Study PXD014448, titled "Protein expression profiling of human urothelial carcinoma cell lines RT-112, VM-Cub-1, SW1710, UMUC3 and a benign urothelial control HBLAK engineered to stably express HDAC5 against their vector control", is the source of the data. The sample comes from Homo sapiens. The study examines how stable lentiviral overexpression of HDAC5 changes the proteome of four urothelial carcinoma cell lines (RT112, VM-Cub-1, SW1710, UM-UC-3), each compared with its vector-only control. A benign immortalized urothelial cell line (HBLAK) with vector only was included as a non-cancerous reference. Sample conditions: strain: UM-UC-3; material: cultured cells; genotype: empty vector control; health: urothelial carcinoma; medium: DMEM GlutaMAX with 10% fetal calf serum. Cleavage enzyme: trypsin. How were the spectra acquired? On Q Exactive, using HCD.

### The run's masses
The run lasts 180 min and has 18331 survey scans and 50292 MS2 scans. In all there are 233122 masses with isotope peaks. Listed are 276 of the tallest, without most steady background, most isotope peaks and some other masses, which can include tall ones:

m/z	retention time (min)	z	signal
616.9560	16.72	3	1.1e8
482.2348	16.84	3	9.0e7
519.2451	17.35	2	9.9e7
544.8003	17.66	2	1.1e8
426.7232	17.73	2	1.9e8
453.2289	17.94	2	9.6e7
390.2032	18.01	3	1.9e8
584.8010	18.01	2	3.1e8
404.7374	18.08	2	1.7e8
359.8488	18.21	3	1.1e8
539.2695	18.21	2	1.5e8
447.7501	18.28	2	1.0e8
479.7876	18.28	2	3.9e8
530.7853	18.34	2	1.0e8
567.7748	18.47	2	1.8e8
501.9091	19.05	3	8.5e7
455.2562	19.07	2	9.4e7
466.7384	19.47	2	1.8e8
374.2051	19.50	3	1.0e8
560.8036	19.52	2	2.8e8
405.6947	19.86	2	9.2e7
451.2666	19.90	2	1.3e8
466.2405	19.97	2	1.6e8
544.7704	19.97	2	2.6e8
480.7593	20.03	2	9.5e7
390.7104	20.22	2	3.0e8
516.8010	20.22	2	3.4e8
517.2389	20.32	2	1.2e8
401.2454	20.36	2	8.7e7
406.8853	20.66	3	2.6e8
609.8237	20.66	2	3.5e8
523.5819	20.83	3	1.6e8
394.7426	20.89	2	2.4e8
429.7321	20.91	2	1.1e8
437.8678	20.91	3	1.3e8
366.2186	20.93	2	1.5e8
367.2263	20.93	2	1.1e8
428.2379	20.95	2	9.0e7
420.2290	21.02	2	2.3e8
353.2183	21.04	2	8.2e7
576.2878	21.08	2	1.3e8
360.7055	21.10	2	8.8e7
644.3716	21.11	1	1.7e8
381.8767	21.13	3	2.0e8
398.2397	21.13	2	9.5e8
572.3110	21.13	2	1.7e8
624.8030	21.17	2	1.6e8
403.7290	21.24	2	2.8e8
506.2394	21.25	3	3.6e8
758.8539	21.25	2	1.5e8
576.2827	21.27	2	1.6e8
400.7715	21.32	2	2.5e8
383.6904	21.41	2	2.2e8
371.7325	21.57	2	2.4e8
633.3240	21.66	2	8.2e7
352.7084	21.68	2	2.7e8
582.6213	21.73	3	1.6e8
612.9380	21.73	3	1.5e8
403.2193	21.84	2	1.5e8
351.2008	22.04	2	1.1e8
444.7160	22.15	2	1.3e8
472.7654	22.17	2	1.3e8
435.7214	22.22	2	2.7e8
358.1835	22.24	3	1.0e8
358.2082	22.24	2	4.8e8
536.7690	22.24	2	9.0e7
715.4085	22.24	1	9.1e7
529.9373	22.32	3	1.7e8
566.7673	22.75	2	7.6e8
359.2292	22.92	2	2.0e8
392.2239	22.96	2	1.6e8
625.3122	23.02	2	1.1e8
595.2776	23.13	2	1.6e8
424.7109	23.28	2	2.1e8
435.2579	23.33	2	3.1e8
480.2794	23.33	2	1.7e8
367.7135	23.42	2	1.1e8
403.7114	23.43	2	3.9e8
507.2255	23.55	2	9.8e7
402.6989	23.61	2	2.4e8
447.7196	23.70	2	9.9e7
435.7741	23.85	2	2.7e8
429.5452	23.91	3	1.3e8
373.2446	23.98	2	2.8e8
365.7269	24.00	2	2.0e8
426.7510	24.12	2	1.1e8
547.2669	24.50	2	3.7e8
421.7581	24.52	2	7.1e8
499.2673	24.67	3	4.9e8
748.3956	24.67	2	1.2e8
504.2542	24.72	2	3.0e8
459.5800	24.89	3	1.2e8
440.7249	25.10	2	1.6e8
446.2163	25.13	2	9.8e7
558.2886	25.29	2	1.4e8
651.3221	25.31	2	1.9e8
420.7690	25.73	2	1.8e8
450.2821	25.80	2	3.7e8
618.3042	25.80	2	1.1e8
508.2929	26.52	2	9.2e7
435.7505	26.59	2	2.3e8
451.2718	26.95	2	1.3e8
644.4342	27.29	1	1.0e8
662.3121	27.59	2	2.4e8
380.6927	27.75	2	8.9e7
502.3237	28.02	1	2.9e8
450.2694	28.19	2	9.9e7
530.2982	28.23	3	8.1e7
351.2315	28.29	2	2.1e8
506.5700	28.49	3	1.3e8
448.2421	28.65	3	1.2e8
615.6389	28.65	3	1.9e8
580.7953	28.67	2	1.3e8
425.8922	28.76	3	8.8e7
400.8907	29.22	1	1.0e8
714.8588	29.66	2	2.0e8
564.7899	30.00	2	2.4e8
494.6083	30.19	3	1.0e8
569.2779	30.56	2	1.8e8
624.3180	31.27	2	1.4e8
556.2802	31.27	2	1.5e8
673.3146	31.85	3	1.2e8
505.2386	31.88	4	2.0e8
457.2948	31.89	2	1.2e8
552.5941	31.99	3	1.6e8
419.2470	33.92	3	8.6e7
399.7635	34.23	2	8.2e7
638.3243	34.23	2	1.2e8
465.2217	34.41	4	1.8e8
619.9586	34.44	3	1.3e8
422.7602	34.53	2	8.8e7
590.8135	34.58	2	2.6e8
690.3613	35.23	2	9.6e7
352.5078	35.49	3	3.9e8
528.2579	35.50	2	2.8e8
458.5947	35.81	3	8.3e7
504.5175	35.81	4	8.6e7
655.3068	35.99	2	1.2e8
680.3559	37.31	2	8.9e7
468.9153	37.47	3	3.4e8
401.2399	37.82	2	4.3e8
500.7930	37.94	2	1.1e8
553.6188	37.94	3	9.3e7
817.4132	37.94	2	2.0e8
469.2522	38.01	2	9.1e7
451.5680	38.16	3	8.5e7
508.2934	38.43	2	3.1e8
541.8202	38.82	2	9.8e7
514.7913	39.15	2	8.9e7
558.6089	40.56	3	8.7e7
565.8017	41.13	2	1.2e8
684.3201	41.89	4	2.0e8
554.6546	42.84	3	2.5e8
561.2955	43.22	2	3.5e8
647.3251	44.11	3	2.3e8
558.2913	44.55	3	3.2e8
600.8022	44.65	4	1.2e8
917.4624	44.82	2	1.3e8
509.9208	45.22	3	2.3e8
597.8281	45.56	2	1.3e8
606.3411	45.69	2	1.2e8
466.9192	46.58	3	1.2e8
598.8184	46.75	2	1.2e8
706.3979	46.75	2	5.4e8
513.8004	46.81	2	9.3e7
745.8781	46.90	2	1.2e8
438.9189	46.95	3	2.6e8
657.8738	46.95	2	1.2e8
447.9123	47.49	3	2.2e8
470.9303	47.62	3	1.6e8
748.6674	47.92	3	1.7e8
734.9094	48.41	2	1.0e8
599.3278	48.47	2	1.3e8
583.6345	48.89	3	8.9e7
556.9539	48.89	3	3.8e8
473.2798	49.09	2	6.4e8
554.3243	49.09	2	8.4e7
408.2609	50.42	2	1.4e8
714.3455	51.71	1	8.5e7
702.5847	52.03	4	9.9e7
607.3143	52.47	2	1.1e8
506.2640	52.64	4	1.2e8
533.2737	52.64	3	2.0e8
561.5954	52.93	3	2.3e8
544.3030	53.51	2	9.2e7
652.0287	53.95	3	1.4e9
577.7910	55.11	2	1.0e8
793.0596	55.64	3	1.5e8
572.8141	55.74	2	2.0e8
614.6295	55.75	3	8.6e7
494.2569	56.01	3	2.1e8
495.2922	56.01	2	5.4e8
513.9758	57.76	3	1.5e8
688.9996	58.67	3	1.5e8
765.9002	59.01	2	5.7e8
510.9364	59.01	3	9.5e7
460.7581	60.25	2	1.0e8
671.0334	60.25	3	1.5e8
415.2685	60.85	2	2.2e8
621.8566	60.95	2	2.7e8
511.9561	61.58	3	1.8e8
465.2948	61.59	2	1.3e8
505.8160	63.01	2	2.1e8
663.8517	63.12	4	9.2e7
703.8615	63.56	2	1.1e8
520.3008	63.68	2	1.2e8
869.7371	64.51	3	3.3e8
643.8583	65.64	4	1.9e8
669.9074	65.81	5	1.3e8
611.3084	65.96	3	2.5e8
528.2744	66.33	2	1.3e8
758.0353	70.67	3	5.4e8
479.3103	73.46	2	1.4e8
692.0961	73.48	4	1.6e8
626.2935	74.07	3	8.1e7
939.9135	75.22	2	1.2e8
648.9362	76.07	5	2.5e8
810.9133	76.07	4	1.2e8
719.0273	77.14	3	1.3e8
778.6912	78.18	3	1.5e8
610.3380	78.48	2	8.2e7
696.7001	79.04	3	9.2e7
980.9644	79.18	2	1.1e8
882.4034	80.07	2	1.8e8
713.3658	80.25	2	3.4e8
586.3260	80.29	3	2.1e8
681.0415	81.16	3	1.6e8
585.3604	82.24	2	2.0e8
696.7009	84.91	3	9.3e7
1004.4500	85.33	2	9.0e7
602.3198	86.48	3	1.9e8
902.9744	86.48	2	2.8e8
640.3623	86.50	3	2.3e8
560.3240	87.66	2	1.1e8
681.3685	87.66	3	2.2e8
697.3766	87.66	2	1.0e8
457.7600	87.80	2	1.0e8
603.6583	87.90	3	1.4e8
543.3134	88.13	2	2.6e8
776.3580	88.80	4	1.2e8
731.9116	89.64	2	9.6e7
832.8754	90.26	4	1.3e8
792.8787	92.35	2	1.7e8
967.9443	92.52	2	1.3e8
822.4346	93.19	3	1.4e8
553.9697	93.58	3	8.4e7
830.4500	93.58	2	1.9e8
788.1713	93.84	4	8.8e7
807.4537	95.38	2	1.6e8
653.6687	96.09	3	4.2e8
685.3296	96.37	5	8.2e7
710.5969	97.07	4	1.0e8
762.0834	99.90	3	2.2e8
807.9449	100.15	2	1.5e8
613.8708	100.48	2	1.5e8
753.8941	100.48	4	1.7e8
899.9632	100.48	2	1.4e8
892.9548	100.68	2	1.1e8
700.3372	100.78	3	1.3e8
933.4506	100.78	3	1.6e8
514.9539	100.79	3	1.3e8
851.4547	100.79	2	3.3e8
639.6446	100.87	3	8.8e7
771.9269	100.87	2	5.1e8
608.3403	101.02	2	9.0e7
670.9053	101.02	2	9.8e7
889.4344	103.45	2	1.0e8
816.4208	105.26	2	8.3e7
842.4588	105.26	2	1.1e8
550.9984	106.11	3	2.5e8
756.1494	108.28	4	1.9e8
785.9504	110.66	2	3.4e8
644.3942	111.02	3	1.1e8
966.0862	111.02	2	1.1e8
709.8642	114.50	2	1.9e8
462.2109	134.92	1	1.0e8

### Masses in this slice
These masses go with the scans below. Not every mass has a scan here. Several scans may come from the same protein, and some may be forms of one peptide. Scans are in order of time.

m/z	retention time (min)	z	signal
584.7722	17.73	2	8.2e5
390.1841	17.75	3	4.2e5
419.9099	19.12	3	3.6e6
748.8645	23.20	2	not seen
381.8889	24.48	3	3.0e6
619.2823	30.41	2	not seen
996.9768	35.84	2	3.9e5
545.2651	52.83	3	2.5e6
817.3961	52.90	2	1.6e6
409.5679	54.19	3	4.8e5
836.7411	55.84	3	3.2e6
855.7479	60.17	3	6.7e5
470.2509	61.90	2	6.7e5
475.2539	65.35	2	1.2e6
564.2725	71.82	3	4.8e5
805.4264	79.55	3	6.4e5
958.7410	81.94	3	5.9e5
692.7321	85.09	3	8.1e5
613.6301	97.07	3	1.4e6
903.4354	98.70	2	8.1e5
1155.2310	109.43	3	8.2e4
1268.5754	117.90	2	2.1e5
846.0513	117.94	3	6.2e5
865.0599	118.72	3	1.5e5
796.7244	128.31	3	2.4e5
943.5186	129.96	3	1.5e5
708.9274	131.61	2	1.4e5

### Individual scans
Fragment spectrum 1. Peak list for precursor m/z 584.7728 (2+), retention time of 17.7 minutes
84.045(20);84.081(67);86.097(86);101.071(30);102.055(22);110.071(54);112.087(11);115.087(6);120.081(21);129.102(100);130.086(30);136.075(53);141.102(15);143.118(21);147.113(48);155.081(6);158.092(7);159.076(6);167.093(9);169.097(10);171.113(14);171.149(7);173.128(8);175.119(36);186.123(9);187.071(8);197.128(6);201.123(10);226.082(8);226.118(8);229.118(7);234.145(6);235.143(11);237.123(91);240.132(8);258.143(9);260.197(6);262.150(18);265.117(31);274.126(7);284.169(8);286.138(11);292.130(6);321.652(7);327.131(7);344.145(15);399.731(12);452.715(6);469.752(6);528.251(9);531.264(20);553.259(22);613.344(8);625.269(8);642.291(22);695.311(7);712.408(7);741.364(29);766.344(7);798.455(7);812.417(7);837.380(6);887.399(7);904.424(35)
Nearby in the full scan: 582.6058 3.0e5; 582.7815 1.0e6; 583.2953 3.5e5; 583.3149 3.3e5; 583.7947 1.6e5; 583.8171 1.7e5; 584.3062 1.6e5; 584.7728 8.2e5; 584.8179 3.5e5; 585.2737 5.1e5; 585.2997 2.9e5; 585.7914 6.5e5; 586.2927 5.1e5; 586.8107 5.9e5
What each peak is: imm. E-H2O (84.045) | imm. E (102.055) | imm. H (110.071) | imm. R-NH3 (112.087) | imm. Y (136.075) | y1-NH3 (158.092) | y1 (175.119) | a2 (237.123) | y2 (262.150) | b2 (265.117) | y5²⁺ (321.652) | y7²⁺ (452.715) | y4 (528.251) | y5-NH3 (625.269) | y5 (642.291) | y6 (741.364) | y7-NH3 (887.399) | y7 (904.424)
Top hit: TYYVNHESR, high, 99%
From: E3 ubiquitin-protein ligase NEDD4 (NEDD4, P46934)

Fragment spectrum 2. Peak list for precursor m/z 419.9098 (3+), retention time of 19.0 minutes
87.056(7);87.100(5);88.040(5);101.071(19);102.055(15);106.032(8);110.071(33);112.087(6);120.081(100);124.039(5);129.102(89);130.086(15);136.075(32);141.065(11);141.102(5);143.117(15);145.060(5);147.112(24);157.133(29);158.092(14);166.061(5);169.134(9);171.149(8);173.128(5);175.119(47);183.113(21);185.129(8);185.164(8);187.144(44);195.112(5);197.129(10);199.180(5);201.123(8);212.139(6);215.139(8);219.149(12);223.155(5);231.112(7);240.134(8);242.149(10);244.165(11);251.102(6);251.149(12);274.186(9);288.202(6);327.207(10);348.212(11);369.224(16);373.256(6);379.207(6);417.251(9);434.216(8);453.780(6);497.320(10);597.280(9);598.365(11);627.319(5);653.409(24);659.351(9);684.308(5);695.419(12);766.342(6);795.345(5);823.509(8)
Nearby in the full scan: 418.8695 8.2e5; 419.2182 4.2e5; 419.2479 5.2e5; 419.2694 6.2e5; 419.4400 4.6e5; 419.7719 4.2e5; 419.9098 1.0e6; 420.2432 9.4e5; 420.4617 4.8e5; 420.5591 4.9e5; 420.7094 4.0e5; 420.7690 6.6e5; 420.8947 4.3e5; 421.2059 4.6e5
What each peak is: imm. Q (101.071) | imm. R-NH3 (112.087) | imm. F (120.081) | y1-NH3 (158.092) | y1 (175.119) | y2 (274.186) | y6²⁺ (348.212) | y3 (373.256) | b6²⁺ (379.207) | y5 (598.365) | y6 (695.419) | y7 (823.509)
Top hit: (cam)-FVMKPPQVVR, low, 50%; else FVM(cam)KPPQVVR, very low, 10%
The site of the modification is ambiguous.
From: Eukaryotic translation initiation factor 2 subunit 2 (EIF2S2, P20042), if the peptide is right

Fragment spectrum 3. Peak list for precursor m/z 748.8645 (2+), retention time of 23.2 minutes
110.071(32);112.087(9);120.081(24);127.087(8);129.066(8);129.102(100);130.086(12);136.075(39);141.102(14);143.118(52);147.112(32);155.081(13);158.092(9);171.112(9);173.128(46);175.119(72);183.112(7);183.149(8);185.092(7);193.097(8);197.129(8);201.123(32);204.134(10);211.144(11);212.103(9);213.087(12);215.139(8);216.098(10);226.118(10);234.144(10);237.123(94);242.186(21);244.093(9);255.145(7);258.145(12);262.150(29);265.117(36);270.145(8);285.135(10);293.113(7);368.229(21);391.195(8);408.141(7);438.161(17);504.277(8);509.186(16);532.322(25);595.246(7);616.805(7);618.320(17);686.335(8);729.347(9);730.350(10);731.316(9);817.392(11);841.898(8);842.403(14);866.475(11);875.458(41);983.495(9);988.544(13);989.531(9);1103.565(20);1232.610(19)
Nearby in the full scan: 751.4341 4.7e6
What each peak is: imm. R-NH3 (112.087) | imm. Y (136.075) | y1-NH3 (158.092) | y1 (175.119) | a2 (237.123) | y2 (262.150) | b2 (265.117) | y3 (391.195) | internal YED (408.141) | y4 (504.277) | b4 (509.186) | y10²⁺ (616.805) | y5 (618.320) | y6-H2O (729.347) | y7 (875.458) | y8 (988.544) | y9 (1103.565) | y10 (1232.610)
Top hit: TYEDIKENLESR, high, 99%
From: 3-mercaptopyruvate sulfurtransferase (MPST, P25325)

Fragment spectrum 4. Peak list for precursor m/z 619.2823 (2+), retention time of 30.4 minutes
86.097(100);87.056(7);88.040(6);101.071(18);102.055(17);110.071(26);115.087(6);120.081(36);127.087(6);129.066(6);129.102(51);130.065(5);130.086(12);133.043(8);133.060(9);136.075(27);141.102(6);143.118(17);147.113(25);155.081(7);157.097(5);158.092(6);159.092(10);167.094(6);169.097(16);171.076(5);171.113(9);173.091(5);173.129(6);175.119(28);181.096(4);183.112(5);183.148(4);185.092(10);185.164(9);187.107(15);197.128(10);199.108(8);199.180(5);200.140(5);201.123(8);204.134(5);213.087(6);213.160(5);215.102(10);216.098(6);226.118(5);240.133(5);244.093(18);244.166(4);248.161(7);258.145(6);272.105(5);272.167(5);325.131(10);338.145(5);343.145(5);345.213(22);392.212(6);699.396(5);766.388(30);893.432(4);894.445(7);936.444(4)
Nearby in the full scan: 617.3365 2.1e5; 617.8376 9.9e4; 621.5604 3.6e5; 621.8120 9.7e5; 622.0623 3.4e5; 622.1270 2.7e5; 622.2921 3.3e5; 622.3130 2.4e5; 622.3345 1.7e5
What each peak is: imm. E (102.055) | imm. F (120.081) | imm. Y (136.075) | y1-NH3 (158.092) | y1 (175.119) | b2 (272.105) | y2 (272.167) | b3-H2O (325.131) | b3 (343.145) | y6 (766.388)
Top hit: C(pyrocam)KAEPSFYPR, low, 40%
From: Nucleolar protein 11 (NOL11, Q9H8H0), if the peptide is right

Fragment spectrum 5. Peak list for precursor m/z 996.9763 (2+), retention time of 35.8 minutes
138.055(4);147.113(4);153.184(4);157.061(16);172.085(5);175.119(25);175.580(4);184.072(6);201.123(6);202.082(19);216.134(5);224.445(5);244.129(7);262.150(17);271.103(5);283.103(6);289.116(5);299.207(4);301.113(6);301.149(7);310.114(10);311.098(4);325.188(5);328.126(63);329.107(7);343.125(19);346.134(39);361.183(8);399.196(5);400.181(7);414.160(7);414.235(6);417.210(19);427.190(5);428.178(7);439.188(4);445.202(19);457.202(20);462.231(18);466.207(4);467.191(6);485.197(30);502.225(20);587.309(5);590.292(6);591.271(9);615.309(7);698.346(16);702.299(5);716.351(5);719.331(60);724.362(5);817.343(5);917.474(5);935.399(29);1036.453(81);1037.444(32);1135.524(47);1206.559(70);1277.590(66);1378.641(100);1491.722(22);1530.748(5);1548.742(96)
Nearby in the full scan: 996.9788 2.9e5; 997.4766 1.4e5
What each peak is: y1 (175.119) | b2-H2O (184.072) | internal VT (201.123) | b2 (202.082) | internal SGV (244.129) | b3-H2O (271.103) | b3 (289.116) | internal SGVG (301.149) | b4-H2O (328.126) | b4 (346.134) | y3 (361.183) | a5 (417.210) | b5-H2O (427.190) | b5 (445.202) | y4 (462.231) | b6 (502.225) | y5 (591.271) | b7 (615.309) | b8-H2O (698.346) | y6-NH3 (702.299) | b8 (716.351) | y6 (719.331) | y7-NH3 (817.343) | y8 (935.399) | y9 (1036.453) | y10 (1135.524) | y11 (1206.559) | y12 (1277.590) | y13 (1378.641) | y14 (1491.722) | y15-H2O (1530.748) | y15 (1548.742)
Top hit: (cam)-GSSGVGLTAAVTTDQETGER, medium, 65%
From: DNA replication licensing factor MCM3 (MCM3, P25205), if the peptide is right

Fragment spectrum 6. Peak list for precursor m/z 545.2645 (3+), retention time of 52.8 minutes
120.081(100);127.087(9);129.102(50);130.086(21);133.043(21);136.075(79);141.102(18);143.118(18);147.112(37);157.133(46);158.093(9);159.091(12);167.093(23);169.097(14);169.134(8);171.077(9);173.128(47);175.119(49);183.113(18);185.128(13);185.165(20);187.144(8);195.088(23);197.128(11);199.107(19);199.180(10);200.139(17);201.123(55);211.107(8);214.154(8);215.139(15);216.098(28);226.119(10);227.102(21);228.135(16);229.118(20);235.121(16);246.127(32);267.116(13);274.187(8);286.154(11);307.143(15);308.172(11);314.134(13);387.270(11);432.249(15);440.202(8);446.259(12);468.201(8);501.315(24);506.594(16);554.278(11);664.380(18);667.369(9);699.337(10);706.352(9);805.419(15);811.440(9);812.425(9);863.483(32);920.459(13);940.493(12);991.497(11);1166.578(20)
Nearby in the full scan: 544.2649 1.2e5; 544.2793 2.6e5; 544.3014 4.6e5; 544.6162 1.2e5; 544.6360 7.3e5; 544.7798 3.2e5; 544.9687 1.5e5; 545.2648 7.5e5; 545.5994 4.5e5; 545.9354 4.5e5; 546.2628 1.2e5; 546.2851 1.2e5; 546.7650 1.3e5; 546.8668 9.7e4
What each peak is: imm. F (120.081) | a1 (133.043) | imm. Y (136.075) | y1-NH3 (158.093) | y1 (175.119) | a2 (246.127) | y2 (274.187) | internal LGH (308.172) | y3 (387.270) | b4 (468.201) | y4 (501.315) | y5 (664.380) | y6 (811.440) | y7 (940.493) | y9 (1166.578)
Top hit: C(cam)LGHPEEFYNLVR, high, 99%
From: Squalene synthase (FDFT1, P37268)

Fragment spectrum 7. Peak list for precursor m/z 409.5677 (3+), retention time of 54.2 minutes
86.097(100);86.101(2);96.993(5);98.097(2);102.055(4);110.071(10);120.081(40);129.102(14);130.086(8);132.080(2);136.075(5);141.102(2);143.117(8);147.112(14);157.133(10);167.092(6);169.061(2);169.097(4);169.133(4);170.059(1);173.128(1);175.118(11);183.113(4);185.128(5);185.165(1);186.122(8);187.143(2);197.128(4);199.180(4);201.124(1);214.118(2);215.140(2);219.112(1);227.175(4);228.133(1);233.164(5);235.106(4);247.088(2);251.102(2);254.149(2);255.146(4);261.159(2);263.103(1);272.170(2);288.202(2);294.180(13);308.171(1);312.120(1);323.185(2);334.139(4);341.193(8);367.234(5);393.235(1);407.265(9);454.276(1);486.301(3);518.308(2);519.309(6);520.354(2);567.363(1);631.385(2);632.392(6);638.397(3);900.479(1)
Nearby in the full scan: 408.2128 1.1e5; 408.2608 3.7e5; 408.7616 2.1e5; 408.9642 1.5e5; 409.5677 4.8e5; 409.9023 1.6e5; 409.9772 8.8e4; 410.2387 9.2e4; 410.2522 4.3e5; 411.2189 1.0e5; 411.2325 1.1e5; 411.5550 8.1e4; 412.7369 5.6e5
What each peak is: imm. L/I (86.097) | imm. H (110.071) | imm. F (120.081) | y1-H2O (129.102) | y1-NH3 (130.086) | y1 (147.112) | internal AL-CO (157.133) | internal AL (185.128) | internal NV-CO (186.122) | internal LI-CO (199.180) | internal NV (214.118) | internal FA (219.112) | internal LI (227.175) | b2 (228.133) | internal DF-CO (235.106) | internal DF (263.103) | internal IH(cam) (308.171) | internal DFA (334.139) | y2 (341.193) | y6²⁺ (393.235) | y3 (454.276) | y4 (567.363) | y5 (638.397) | y7 (900.479)
Top hit: LNVDFALIH(cam)K, medium, 75%
From: Ribose-phosphate pyrophosphokinase 1 (PRPS1, P60891) (or a close relative), if the peptide is right

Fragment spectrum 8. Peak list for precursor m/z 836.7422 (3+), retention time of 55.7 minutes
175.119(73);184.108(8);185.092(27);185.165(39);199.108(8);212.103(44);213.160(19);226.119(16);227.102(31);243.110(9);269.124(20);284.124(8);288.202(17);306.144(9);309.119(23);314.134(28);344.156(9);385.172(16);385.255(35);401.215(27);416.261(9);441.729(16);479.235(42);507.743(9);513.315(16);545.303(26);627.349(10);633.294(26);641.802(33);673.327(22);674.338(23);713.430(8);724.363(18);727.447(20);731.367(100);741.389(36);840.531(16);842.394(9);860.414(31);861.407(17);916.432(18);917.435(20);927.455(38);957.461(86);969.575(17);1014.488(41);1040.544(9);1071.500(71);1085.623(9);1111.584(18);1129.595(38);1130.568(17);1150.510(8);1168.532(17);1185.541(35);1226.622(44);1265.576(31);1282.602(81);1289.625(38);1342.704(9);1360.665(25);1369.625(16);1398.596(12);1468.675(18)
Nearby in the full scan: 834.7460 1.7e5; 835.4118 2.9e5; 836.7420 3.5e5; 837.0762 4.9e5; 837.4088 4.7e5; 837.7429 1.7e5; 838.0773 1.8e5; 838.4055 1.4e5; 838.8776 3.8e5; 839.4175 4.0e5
What each peak is: y1 (175.119) | internal PN-CO (184.108) | internal PE-CO (199.108) | internal PN (212.103) | internal PE (227.102) | internal QN (243.110) | internal PNG (269.124) | internal ADP (284.124) | y2 (288.202) | y3 (416.261) | y8²⁺ (479.235) | y9²⁺ (507.743) | y4 (545.303) | b6 (627.349) | y12-NH3²⁺ (633.294) | y12²⁺ (641.802) | y5 (674.338) | b7-NH3 (724.363) | y6 (731.367) | b7 (741.389) | y7-H2O (842.394) | y7 (860.414) | b8 (927.455) | y8 (957.461) | y9 (1014.488) | b9 (1040.544) | y10 (1071.500) | b10 (1111.584) | y11-NH3 (1168.532) | y11 (1185.541) | b11 (1226.622) | y12-NH3 (1265.576) | y12 (1282.602) | y14 (1468.675)
Top hit: KIDAAQNWLADPNGGPEGEEQIR, high, 99%
From: Vinculin (VCL, P18206)

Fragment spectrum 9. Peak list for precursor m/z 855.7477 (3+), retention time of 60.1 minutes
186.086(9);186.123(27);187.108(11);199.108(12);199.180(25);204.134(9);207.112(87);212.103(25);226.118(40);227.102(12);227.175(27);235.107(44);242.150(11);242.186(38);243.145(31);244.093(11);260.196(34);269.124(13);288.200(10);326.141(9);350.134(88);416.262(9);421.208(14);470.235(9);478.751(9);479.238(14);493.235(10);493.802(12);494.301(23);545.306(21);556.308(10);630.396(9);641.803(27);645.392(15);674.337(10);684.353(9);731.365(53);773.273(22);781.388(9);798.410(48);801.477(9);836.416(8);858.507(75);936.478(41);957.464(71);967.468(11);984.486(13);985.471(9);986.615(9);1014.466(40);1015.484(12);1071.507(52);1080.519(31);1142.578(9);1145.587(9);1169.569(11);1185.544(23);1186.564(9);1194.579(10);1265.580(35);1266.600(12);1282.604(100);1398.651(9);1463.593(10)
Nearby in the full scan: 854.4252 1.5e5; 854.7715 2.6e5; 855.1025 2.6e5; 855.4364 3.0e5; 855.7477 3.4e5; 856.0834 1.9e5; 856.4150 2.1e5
Against scan 8, this peptide measures about 57.02 Da heavier. Shared peaks include scan 8's y6, y8, y8²⁺, y9, y10, y11, y12 and y12²⁺. Shifted by that mass: scan 8's b7 to 798.410, b8 to 984.486.
What each peak is: b1 (186.123) | b3-NH3²⁺ (199.108) | internal PN (212.103) | internal PE (227.102) | internal QI (242.150) | internal PNG (269.124) | y2 (288.200) | y3 (416.262) | y8-H2O²⁺ (470.235) | y8²⁺ (479.238) | y4 (545.306) | b5 (556.308) | y12²⁺ (641.803) | y5 (674.337) | y6 (731.365) | b7-NH3 (781.388) | b7 (798.410) | y8 (957.464) | b8-NH3 (967.468) | b8 (984.486) | y9 (1014.466) | y10 (1071.507) | y11 (1185.544) | y12-NH3 (1265.580) | b11-NH3 (1266.600) | y12 (1282.604)
Top hit: (cam)-KIDAAQNWLADPNGGPEGEEQIR, medium, 70%
From: Vinculin (VCL, P18206), if the peptide is right

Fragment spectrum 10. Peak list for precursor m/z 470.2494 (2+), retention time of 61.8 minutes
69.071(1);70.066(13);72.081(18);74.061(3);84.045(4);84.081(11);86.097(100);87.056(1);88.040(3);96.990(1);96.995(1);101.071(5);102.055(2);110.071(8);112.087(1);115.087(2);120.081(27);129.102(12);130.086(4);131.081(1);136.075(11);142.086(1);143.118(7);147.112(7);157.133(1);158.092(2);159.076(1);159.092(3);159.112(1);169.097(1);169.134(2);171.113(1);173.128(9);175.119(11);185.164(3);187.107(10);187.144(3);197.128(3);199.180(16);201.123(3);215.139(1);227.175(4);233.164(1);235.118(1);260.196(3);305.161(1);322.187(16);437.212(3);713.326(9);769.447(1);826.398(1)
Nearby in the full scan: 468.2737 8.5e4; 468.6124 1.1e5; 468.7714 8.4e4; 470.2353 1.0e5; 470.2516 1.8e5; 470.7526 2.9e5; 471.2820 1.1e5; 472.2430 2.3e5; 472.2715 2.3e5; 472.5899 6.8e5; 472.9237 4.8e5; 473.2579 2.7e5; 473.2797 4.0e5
What each peak is: imm. E-H2O (84.045) | imm. L/I (86.097) | imm. D (88.040) | imm. E (102.055) | imm. R-NH3 (112.087) | imm. F (120.081) | y1-NH3 (158.092) | y1 (175.119) | a2 (199.180) | b2 (227.175) | y2-NH3 (305.161) | y2 (322.187) | y3 (437.212) | y5 (713.326)
Top hit: ILFEDFR, high, 98%
From: Prolyl 3-hydroxylase OGFOD1 (OGFOD1, Q8N543)

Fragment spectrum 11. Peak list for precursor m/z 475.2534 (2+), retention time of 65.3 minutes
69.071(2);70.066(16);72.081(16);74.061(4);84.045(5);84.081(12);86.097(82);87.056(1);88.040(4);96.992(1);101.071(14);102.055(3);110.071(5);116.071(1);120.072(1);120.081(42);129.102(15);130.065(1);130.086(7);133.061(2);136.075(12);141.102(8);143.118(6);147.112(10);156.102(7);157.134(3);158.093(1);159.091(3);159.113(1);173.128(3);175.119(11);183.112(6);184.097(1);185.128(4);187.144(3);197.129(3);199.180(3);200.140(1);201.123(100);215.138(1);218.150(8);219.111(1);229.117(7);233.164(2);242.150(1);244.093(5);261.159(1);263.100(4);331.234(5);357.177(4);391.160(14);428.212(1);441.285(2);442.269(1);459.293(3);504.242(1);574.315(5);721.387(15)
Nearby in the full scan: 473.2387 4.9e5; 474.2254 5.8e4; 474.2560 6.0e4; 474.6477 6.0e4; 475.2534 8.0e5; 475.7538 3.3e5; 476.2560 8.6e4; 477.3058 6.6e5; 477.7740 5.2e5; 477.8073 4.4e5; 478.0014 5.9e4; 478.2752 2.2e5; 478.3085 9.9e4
What each peak is: imm. Q-NH3 (84.045) | imm. K-NH3 (84.081) | imm. L/I (86.097) | a1 (88.040) | imm. Q (101.071) | imm. F (120.081) | y1-H2O (129.102) | y1-NH3 (130.086) | y1 (147.112) | internal LA-CO (157.134) | internal LA (185.128) | y2-H2O (200.140) | a2 (201.123) | y2 (218.150) | b2 (229.117) | internal IF-CO (233.164) | internal QL (242.150) | internal DQ (244.093) | internal IF (261.159) | internal FD (263.100) | y3 (331.234) | internal DQL (357.177) | internal FDQ (391.160) | internal DQLA (428.212) | y4-NH3 (442.269) | y4 (459.293) | internal IFDQ (504.242) | y5 (574.315) | y6 (721.387)
Top hit: DIFDQLAK, high, 99%
From: DNA replication licensing factor MCM3 (MCM3, P25205)

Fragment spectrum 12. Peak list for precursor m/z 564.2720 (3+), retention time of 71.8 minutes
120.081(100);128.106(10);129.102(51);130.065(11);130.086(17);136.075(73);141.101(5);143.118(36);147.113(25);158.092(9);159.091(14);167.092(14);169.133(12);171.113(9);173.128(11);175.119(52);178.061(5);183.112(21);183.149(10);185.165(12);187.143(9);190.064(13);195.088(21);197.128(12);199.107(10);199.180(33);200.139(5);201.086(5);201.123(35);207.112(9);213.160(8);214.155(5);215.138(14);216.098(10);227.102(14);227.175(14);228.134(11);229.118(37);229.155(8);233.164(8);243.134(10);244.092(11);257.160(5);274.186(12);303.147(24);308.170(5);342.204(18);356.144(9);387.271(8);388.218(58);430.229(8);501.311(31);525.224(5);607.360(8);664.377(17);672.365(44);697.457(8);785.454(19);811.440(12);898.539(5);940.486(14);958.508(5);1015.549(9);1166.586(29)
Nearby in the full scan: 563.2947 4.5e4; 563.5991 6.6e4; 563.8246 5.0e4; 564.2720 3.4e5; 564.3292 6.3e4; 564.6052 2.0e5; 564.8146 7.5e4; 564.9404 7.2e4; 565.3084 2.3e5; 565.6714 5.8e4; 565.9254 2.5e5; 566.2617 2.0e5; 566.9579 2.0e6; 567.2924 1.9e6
Relative to scan 6, this peptide measures about 57.02 Da heavier. The peaks in common include scan 6's y1, y2, y3, y4, y5, y6, y7 and y9. Shifted by that mass: that scan's b4 to 525.224.
What each peak is: imm. F (120.081) | imm. Y (136.075) | y1-NH3 (158.092) | y1 (175.119) | a1 (190.064) | y2-NH3 (257.160) | y2 (274.186) | a2 (303.147) | internal LGH (308.170) | internal PEE (356.144) | y3 (387.271) | y4 (501.311) | b4 (525.224) | y5 (664.377) | y6 (811.440) | y7 (940.486) | y9 (1166.586)
Top hit: (cam)-C(cam)LGHPEEFYNLVR, low, 60%; else C(cam)LGH(cam)PEEFYNLVR, very low, 10%
The site of the modification is ambiguous.
From: Squalene synthase (FDFT1, P37268), if the peptide is right

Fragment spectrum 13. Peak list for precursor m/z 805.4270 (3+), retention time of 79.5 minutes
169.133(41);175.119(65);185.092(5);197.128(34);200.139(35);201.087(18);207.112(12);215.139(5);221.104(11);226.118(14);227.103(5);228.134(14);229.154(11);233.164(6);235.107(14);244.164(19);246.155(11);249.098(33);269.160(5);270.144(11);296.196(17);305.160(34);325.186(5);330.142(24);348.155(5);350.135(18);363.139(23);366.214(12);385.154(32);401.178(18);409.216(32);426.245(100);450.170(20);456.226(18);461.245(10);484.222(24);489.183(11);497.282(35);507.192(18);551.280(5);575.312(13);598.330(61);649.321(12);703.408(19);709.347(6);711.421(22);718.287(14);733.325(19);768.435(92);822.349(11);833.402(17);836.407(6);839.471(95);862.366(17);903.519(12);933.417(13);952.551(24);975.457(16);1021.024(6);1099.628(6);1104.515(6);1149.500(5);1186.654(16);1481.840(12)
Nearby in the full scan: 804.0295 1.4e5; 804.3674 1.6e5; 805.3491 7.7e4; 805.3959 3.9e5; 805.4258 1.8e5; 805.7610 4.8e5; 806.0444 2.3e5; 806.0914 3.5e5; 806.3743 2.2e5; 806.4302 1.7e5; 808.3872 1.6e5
What each peak is: internal PV-CO (169.133) | y1 (175.119) | internal PV (197.128) | internal SF-CO (207.112) | internal LT (215.139) | a2 (221.104) | internal SF (235.107) | b2 (249.098) | internal TAP (270.144) | internal PVV (296.196) | b3 (363.139) | y4-NH3 (409.216) | y4 (426.245) | b4 (450.170) | b5-H2O (489.183) | y5 (497.282) | b5 (507.192) | y6 (598.330) | b13-H2O²⁺ (649.321) | y7 (711.421) | b7 (718.287) | y8 (768.435) | y9 (839.471) | b9 (933.417) | y10 (952.551) | y11 (1099.628) | y12 (1186.654) | y15 (1481.840)
Top hit: (pyro)-QHNSGPNSKPVVSFIAGLTAPPGR, high, 99%
From: Succinate--CoA ligase [ADP/GDP-forming] subunit alpha, mitochondrial (SUCLG1, P53597)

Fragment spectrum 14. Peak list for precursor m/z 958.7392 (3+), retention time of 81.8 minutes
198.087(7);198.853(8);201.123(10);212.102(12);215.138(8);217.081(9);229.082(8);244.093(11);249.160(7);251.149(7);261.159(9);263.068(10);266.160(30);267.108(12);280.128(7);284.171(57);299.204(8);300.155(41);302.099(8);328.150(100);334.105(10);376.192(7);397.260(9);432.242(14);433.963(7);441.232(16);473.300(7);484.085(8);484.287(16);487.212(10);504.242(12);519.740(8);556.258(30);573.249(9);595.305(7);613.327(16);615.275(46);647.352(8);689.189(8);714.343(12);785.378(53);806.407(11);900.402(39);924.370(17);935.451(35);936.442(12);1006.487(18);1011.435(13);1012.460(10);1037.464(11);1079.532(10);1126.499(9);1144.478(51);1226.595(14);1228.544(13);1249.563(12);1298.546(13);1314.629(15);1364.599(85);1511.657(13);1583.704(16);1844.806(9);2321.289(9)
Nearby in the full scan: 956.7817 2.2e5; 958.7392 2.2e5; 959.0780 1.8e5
What each peak is: internal GGE (244.093) | y2-H2O (266.160) | y2 (284.171) | internal GED (302.099) | internal AM(ox)D (334.105) | y3 (397.260) | y4 (484.287) | b9²⁺ (504.242) | y5 (613.327) | y7 (785.378) | y8 (900.402) | b8 (936.442) | y9-H2O (1011.435) | y10 (1144.478) | y12-CH4SO (1298.546) | b15 (1583.704)
Top hit: (carb)-ADVLDLHEAGGEDFAM(ox)DEDGDESIHK, very low, 25%
From: RNA-binding protein 8A (RBM8A, Q9Y5S9), if the peptide is right

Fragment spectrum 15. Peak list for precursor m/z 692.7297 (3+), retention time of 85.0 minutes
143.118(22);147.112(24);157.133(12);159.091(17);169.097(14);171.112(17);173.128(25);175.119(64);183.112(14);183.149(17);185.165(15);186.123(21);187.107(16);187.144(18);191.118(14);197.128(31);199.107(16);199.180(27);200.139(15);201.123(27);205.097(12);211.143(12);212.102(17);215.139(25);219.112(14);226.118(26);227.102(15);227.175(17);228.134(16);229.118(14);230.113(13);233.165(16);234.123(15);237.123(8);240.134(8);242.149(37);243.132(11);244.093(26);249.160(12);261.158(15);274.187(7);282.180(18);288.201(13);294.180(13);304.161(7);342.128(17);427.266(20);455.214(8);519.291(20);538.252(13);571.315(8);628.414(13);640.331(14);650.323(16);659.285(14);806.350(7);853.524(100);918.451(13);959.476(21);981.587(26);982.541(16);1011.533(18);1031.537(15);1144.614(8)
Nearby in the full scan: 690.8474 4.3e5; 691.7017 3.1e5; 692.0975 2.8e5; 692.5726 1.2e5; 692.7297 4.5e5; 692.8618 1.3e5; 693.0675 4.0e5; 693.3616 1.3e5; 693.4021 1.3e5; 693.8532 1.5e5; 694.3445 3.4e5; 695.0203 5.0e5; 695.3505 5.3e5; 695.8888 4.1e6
What each peak is: a1 (143.118) | b1 (171.112) | y1 (175.119) | b2-NH3 (282.180) | y2 (288.201) | internal PED (342.128) | y7²⁺ (427.266) | internal PEDI (455.214) | y5 (628.414) | b5 (640.331) | y7 (853.524) | y8 (981.587)
Top hit: (cam)-LKPEDITQIQPQQLVLR, low, 40%
From: Integrin beta-1 (ITGB1, P05556), if the peptide is right

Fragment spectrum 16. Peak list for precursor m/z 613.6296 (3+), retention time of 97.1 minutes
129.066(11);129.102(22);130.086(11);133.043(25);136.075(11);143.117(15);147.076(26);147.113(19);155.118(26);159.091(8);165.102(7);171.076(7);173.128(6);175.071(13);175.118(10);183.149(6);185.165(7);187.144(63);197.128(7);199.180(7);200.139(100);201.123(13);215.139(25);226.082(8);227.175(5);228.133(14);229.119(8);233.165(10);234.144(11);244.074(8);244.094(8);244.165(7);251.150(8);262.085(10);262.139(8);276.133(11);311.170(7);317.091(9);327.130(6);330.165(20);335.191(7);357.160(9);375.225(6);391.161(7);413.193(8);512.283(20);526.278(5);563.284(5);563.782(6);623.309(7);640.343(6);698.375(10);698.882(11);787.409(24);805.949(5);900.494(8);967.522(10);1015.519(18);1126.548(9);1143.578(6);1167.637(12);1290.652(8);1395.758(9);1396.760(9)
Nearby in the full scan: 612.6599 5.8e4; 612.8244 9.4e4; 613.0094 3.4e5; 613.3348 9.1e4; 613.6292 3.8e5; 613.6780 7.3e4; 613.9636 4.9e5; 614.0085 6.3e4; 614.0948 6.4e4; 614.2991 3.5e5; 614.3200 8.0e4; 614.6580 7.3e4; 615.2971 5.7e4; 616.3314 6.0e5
What each peak is: y1-H2O (129.102) | y1-NH3 (130.086) | imm. C(cam) (133.043) | a2 (147.076) | y1 (147.113) | b2 (175.071) | y2 (262.139) | b3-H2O (317.091) | y3 (375.225) | internal FQD (391.161) | internal FQH (413.193) | y4 (512.283) | internal IFQH (526.278) | y9-H2O²⁺ (563.284) | y9-NH3²⁺ (563.782) | y5-NH3 (623.309) | y5 (640.343) | y6 (787.409) | y7 (900.494) | y8 (1015.519) | y9-NH3 (1126.548) | y9 (1143.578) | y10 (1290.652)
Top hit: SSC(cam)TLFQDIFQHLDK, high, 99%
From: Multiple inositol polyphosphate phosphatase 1 (MINPP1, Q9UNW1)

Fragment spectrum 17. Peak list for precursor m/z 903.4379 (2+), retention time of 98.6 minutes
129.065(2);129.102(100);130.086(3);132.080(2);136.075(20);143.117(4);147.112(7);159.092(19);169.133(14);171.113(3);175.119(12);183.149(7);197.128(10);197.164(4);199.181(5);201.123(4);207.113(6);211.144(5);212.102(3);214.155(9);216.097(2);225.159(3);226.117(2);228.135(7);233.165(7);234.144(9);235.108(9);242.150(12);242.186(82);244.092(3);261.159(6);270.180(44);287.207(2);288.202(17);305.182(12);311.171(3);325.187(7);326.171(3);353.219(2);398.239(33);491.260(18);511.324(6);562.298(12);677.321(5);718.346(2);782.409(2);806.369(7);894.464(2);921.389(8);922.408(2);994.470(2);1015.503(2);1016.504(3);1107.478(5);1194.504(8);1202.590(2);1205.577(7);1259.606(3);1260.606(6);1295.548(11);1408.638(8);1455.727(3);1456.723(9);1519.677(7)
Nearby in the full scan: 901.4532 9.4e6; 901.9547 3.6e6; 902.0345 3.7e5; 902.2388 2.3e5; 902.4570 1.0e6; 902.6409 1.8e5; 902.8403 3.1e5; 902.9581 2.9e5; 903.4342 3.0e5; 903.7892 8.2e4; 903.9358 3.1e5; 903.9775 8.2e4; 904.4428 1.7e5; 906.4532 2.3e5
What each peak is: a1 (129.102) | y1-NH3 (130.086) | y1 (147.112) | imm. W (159.092) | internal LQ-CO (214.155) | y2 (234.144) | internal LQ (242.150) | a2 (242.186) | b2 (270.180) | y3 (305.182) | b3 (398.239) | y4 (491.260) | b4 (511.324) | y5 (562.298) | y6 (677.321) | y7 (806.369) | y8 (921.389) | y9 (1107.478) | y10 (1194.504) | y11 (1295.548) | y12 (1408.638) | y13-NH3 (1519.677)
Top hit: (cam)-VLQLTSWDEDAWASK, medium, 70%
From: Vinculin (VCL, P18206), if the peptide is right

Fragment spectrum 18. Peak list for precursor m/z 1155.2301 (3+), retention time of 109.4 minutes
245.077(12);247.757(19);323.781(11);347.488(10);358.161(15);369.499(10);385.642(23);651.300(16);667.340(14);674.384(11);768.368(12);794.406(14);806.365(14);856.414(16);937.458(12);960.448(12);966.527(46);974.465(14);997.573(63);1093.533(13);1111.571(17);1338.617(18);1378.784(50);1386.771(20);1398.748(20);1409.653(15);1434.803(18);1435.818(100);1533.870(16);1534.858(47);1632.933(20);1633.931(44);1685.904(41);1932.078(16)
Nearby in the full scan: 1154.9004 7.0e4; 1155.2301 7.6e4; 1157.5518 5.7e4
What each peak is: b3 (358.161) | y18²⁺ (966.527) | y9 (997.573) | y13 (1386.771) | y16 (1685.904) | y18 (1932.078)
Top hit: VEETQDEDDDELIFVGEISSSKPAISNILNR isolated at M+1, low, 60%
From: Zinc finger protein 280C (ZNF280C, Q8ND82), if the peptide is right

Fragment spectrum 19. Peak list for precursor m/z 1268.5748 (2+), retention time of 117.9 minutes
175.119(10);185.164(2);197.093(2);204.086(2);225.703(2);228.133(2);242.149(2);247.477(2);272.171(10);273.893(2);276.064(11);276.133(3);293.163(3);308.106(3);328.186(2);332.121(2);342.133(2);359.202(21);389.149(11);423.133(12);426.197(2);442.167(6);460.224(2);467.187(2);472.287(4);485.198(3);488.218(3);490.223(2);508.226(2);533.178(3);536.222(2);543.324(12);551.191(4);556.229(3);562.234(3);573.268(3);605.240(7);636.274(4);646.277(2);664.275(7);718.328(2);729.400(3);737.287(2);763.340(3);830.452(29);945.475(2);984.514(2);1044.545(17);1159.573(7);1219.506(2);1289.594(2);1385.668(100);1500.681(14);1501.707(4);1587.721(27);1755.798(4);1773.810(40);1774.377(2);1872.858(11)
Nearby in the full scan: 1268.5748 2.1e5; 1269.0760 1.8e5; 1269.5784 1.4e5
What each peak is: y1 (175.119) | y2 (272.171) | internal C(cam)D (276.064) | b3 (276.133) | internal FC(cam) (308.106) | internal DLV (328.186) | y3 (359.202) | internal C(cam)DL (389.149) | internal FC(cam)D (423.133) | y4 (472.287) | internal C(cam)DLV (488.218) | b5-H2O (533.178) | y5 (543.324) | b5 (551.191) | b6 (664.275) | y6 (729.400) | b7 (763.340) | y7 (830.452) | y8 (945.475) | y9 (1044.545) | y10 (1159.573) | y12 (1385.668) | y13 (1500.681) | y14 (1587.721) | y15-H2O (1755.798) | y15 (1773.810) | y16 (1872.858)
Top hit: GAFC(cam)DLVWSDPEDVDTWAISPR, high, 99%
From: Serine/threonine-protein phosphatase 6 catalytic subunit (PPP6C, O00743)

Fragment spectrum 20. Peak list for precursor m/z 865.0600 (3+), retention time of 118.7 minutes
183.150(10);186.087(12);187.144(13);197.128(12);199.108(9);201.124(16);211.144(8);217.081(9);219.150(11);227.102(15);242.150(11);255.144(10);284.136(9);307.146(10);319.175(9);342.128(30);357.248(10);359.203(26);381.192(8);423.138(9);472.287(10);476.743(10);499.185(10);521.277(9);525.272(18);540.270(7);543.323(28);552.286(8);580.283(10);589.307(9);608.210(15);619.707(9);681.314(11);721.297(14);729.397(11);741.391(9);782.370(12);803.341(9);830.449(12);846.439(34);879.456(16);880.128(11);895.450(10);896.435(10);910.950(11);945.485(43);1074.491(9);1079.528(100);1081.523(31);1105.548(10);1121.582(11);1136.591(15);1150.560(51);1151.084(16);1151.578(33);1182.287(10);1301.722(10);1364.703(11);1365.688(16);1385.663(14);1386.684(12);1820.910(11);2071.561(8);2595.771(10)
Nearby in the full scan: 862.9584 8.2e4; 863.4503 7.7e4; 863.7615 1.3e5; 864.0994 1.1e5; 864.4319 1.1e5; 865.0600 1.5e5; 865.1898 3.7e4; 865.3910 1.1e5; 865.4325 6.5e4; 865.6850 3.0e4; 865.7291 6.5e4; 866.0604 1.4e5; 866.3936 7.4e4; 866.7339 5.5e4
Against scan 19, the neutral mass is about 57.02 Da heavier. The peaks in common include scan 19's y3, y4, y5, y6, y7, y8 and y12. Moved by the same mass: scan 19's b5 to 608.210, b6 to 721.297.
What each peak is: b2 (186.087) | y2-NH3 (255.144) | internal DPE (342.128) | y3 (359.203) | y4 (472.287) | y5 (543.323) | y10²⁺ (580.283) | b5 (608.210) | b6 (721.297) | y6 (729.397) | y7 (830.449) | y8 (945.485) | y12 (1385.663)
Top hit: (cam)-GAFC(cam)DLVWSDPEDVDTWAISPR, medium, 75%
From: Serine/threonine-protein phosphatase 6 catalytic subunit (PPP6C, O00743), if the peptide is right

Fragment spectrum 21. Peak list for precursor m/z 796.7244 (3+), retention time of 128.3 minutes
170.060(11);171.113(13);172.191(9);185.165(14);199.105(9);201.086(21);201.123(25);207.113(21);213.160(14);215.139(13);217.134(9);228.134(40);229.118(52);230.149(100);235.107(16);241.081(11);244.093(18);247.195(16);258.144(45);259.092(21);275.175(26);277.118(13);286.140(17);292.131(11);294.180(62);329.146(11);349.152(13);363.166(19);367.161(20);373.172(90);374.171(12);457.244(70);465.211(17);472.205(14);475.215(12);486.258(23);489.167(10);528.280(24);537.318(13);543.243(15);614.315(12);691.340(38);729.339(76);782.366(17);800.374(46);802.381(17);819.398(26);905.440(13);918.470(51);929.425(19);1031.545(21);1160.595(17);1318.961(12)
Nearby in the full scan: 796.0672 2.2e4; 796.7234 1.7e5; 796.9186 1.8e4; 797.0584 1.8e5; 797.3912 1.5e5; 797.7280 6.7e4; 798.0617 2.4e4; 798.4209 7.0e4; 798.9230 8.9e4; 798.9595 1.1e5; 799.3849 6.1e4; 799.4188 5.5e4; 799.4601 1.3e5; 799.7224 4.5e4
What each peak is: internal AV (171.113) | internal LV-CO (185.165) | internal AE (201.086) | internal DL-CO (201.123) | internal YA-CO (207.113) | internal LV (213.160) | internal VQ (228.134) | internal DL (229.118) | a2 (230.149) | internal YA (235.107) | internal EE-H2O (241.081) | internal QD (244.093) | b2 (258.144) | internal EE (259.092) | internal QY (292.131) | y2 (294.180) | internal QYA (363.166) | b3 (373.172) | y3 (457.244) | internal DLQD (472.205) | b4 (486.258) | y4 (528.280) | b5 (614.315) | y5 (691.340) | b6 (729.339) | b7-H2O (782.366) | b7 (800.374) | y6-NH3 (802.381) | y6 (819.398) | y7 (918.470) | b8 (929.425) | y8 (1031.545) | y9 (1160.595)
Top hit: (cam)-TVDLQDAEEAVELVQYAYFK, medium, 70%
From: DNA replication licensing factor MCM3 (MCM3, P25205), if the peptide is right

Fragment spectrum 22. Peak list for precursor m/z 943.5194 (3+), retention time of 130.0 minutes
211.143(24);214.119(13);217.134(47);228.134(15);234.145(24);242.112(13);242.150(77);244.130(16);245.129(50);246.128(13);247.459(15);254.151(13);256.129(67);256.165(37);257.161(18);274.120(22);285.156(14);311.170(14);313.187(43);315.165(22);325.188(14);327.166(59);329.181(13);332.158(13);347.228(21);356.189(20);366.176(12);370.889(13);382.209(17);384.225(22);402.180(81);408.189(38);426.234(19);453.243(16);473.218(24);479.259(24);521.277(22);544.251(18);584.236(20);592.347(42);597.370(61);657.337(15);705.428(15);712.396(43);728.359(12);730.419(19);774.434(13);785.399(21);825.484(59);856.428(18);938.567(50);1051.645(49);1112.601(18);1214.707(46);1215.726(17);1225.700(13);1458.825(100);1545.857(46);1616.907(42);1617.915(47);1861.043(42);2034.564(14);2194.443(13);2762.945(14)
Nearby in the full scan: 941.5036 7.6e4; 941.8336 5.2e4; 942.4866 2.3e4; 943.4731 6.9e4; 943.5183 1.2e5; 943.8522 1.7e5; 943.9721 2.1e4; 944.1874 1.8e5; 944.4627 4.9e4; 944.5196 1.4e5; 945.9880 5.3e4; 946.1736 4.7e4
What each peak is: internal GVA (228.134) | y2 (234.145) | internal SGV (244.130) | internal ASP (256.129) | b3 (256.165) | internal AIQ (313.187) | internal SGVA (315.165) | internal ALSG (329.181) | internal SPF (332.158) | y3 (347.228) | internal IDH (366.176) | b4 (384.225) | internal IQC(cam) (402.180) | internal PFY (408.189) | internal AIQC(cam) (473.218) | internal IIDH (479.259) | internal PFYL (521.277) | b5 (544.251) | y5 (597.370) | b6 (657.337) | y6 (712.396) | b7 (785.399) | y7 (825.484) | b8 (856.428) | y8 (938.567) | y9 (1051.645) | y10 (1214.707) | y12 (1458.825) | y13 (1545.857) | y14 (1616.907) | y14 M+1 (1617.915)
Top hit: AAIQC(cam)LQALSGVASPFYLIIDHLISK, high, 99%
From: HEAT repeat-containing protein 1 (HEATR1, Q9H583)

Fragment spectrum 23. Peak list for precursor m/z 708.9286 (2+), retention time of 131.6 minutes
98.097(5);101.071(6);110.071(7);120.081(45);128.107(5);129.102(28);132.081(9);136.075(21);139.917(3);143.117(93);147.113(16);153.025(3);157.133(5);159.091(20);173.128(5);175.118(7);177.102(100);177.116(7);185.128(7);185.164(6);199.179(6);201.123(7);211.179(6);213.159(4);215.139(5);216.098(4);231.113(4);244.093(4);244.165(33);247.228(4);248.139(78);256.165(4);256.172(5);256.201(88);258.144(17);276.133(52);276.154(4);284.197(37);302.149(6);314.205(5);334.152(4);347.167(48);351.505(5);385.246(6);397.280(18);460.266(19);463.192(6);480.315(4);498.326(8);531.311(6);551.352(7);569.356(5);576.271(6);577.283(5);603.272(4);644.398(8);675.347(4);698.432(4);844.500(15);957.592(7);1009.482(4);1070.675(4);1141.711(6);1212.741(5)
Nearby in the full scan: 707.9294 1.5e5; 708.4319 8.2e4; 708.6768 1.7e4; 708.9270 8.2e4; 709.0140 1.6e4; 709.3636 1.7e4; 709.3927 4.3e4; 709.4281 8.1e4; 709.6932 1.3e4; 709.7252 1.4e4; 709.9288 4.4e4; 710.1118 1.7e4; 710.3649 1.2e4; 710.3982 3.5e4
What each peak is: imm. F (120.081) | y1-H2O (129.102) | y1 (147.113) | internal AL-CO (157.133) | internal TV-CO (173.128) | a1 (177.102) | internal AL (185.128) | internal VL-CO (185.164) | internal TV (201.123) | internal VL (213.159) | internal IT (215.139) | a2 (248.139) | internal AAL (256.165) | y2-H2O (258.144) | b2 (276.133) | y2 (276.154) | internal VLA (284.197) | internal ITV (314.205) | b3 (347.167) | internal TVLA (385.246) | internal VLAL (397.280) | y5 (531.311) | y6 (644.398) | y8 (844.500) | b9 (957.592) | b10 (1070.675) | b11 (1141.711) | y12 (1212.741)
Top hit: (cam)-FAALITVLALAEK, fairly high, 85%
From: HEAT repeat-containing protein 1 (HEATR1, Q9H583)

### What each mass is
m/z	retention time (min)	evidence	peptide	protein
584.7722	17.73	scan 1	TYYVNHESR	NEDD4
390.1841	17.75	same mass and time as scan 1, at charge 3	TYYVNHESR	NEDD4
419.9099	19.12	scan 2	(cam)-FVMKPPQVVR (uncertain)	EIF2S2, if the peptide is right
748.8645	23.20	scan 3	TYEDIKENLESR	MPST
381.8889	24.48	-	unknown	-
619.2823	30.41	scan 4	C(pyrocam)KAEPSFYPR (only a guess)	NOL11, if the peptide is right
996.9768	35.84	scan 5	(cam)-GSSGVGLTAAVTTDQETGER (uncertain)	MCM3, if the peptide is right
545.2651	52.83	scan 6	C(cam)LGHPEEFYNLVR	FDFT1
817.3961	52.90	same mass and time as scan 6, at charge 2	C(cam)LGHPEEFYNLVR	FDFT1
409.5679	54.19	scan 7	LNVDFALIH(cam)K (uncertain)	PRPS1 (or a close relative), if the peptide is right
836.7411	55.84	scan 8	KIDAAQNWLADPNGGPEGEEQIR	VCL
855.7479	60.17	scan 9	(cam)-KIDAAQNWLADPNGGPEGEEQIR (uncertain)	VCL, if the peptide is right
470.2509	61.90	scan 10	ILFEDFR	OGFOD1
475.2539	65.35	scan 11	DIFDQLAK	MCM3
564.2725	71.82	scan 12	(cam)-C(cam)LGHPEEFYNLVR (uncertain)	FDFT1, if the peptide is right
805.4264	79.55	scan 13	(pyro)-QHNSGPNSKPVVSFIAGLTAPPGR	SUCLG1
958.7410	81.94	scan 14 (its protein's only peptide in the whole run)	(carb)-ADVLDLHEAGGEDFAM(ox)DEDGDESIHK (only a guess)	RBM8A, if the peptide is right (rests on one peptide)
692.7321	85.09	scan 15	(cam)-LKPEDITQIQPQQLVLR (only a guess)	ITGB1, if the peptide is right
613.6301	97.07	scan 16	SSC(cam)TLFQDIFQHLDK	MINPP1
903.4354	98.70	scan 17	(cam)-VLQLTSWDEDAWASK (uncertain)	VCL, if the peptide is right
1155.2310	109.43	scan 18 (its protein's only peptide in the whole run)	VEETQDEDDDELIFVGEISSSKPAISNILNR isolated at M+1 (uncertain)	ZNF280C, if the peptide is right (rests on one peptide)
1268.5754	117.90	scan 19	GAFC(cam)DLVWSDPEDVDTWAISPR	PPP6C
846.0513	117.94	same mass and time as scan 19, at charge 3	GAFC(cam)DLVWSDPEDVDTWAISPR	PPP6C
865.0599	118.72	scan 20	(cam)-GAFC(cam)DLVWSDPEDVDTWAISPR (uncertain)	PPP6C, if the peptide is right
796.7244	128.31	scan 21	(cam)-TVDLQDAEEAVELVQYAYFK (uncertain)	MCM3, if the peptide is right
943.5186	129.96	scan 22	AAIQC(cam)LQALSGVASPFYLIIDHLISK	HEATR1
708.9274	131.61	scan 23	(cam)-FAALITVLALAEK	HEATR1

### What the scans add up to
- Scans 22 and 23: 2 peptides of HEAT repeat-containing protein 1 (HEATR1, Q9H583). These scans cover residues 937-962 and 2082-2094 of its 2144 residues.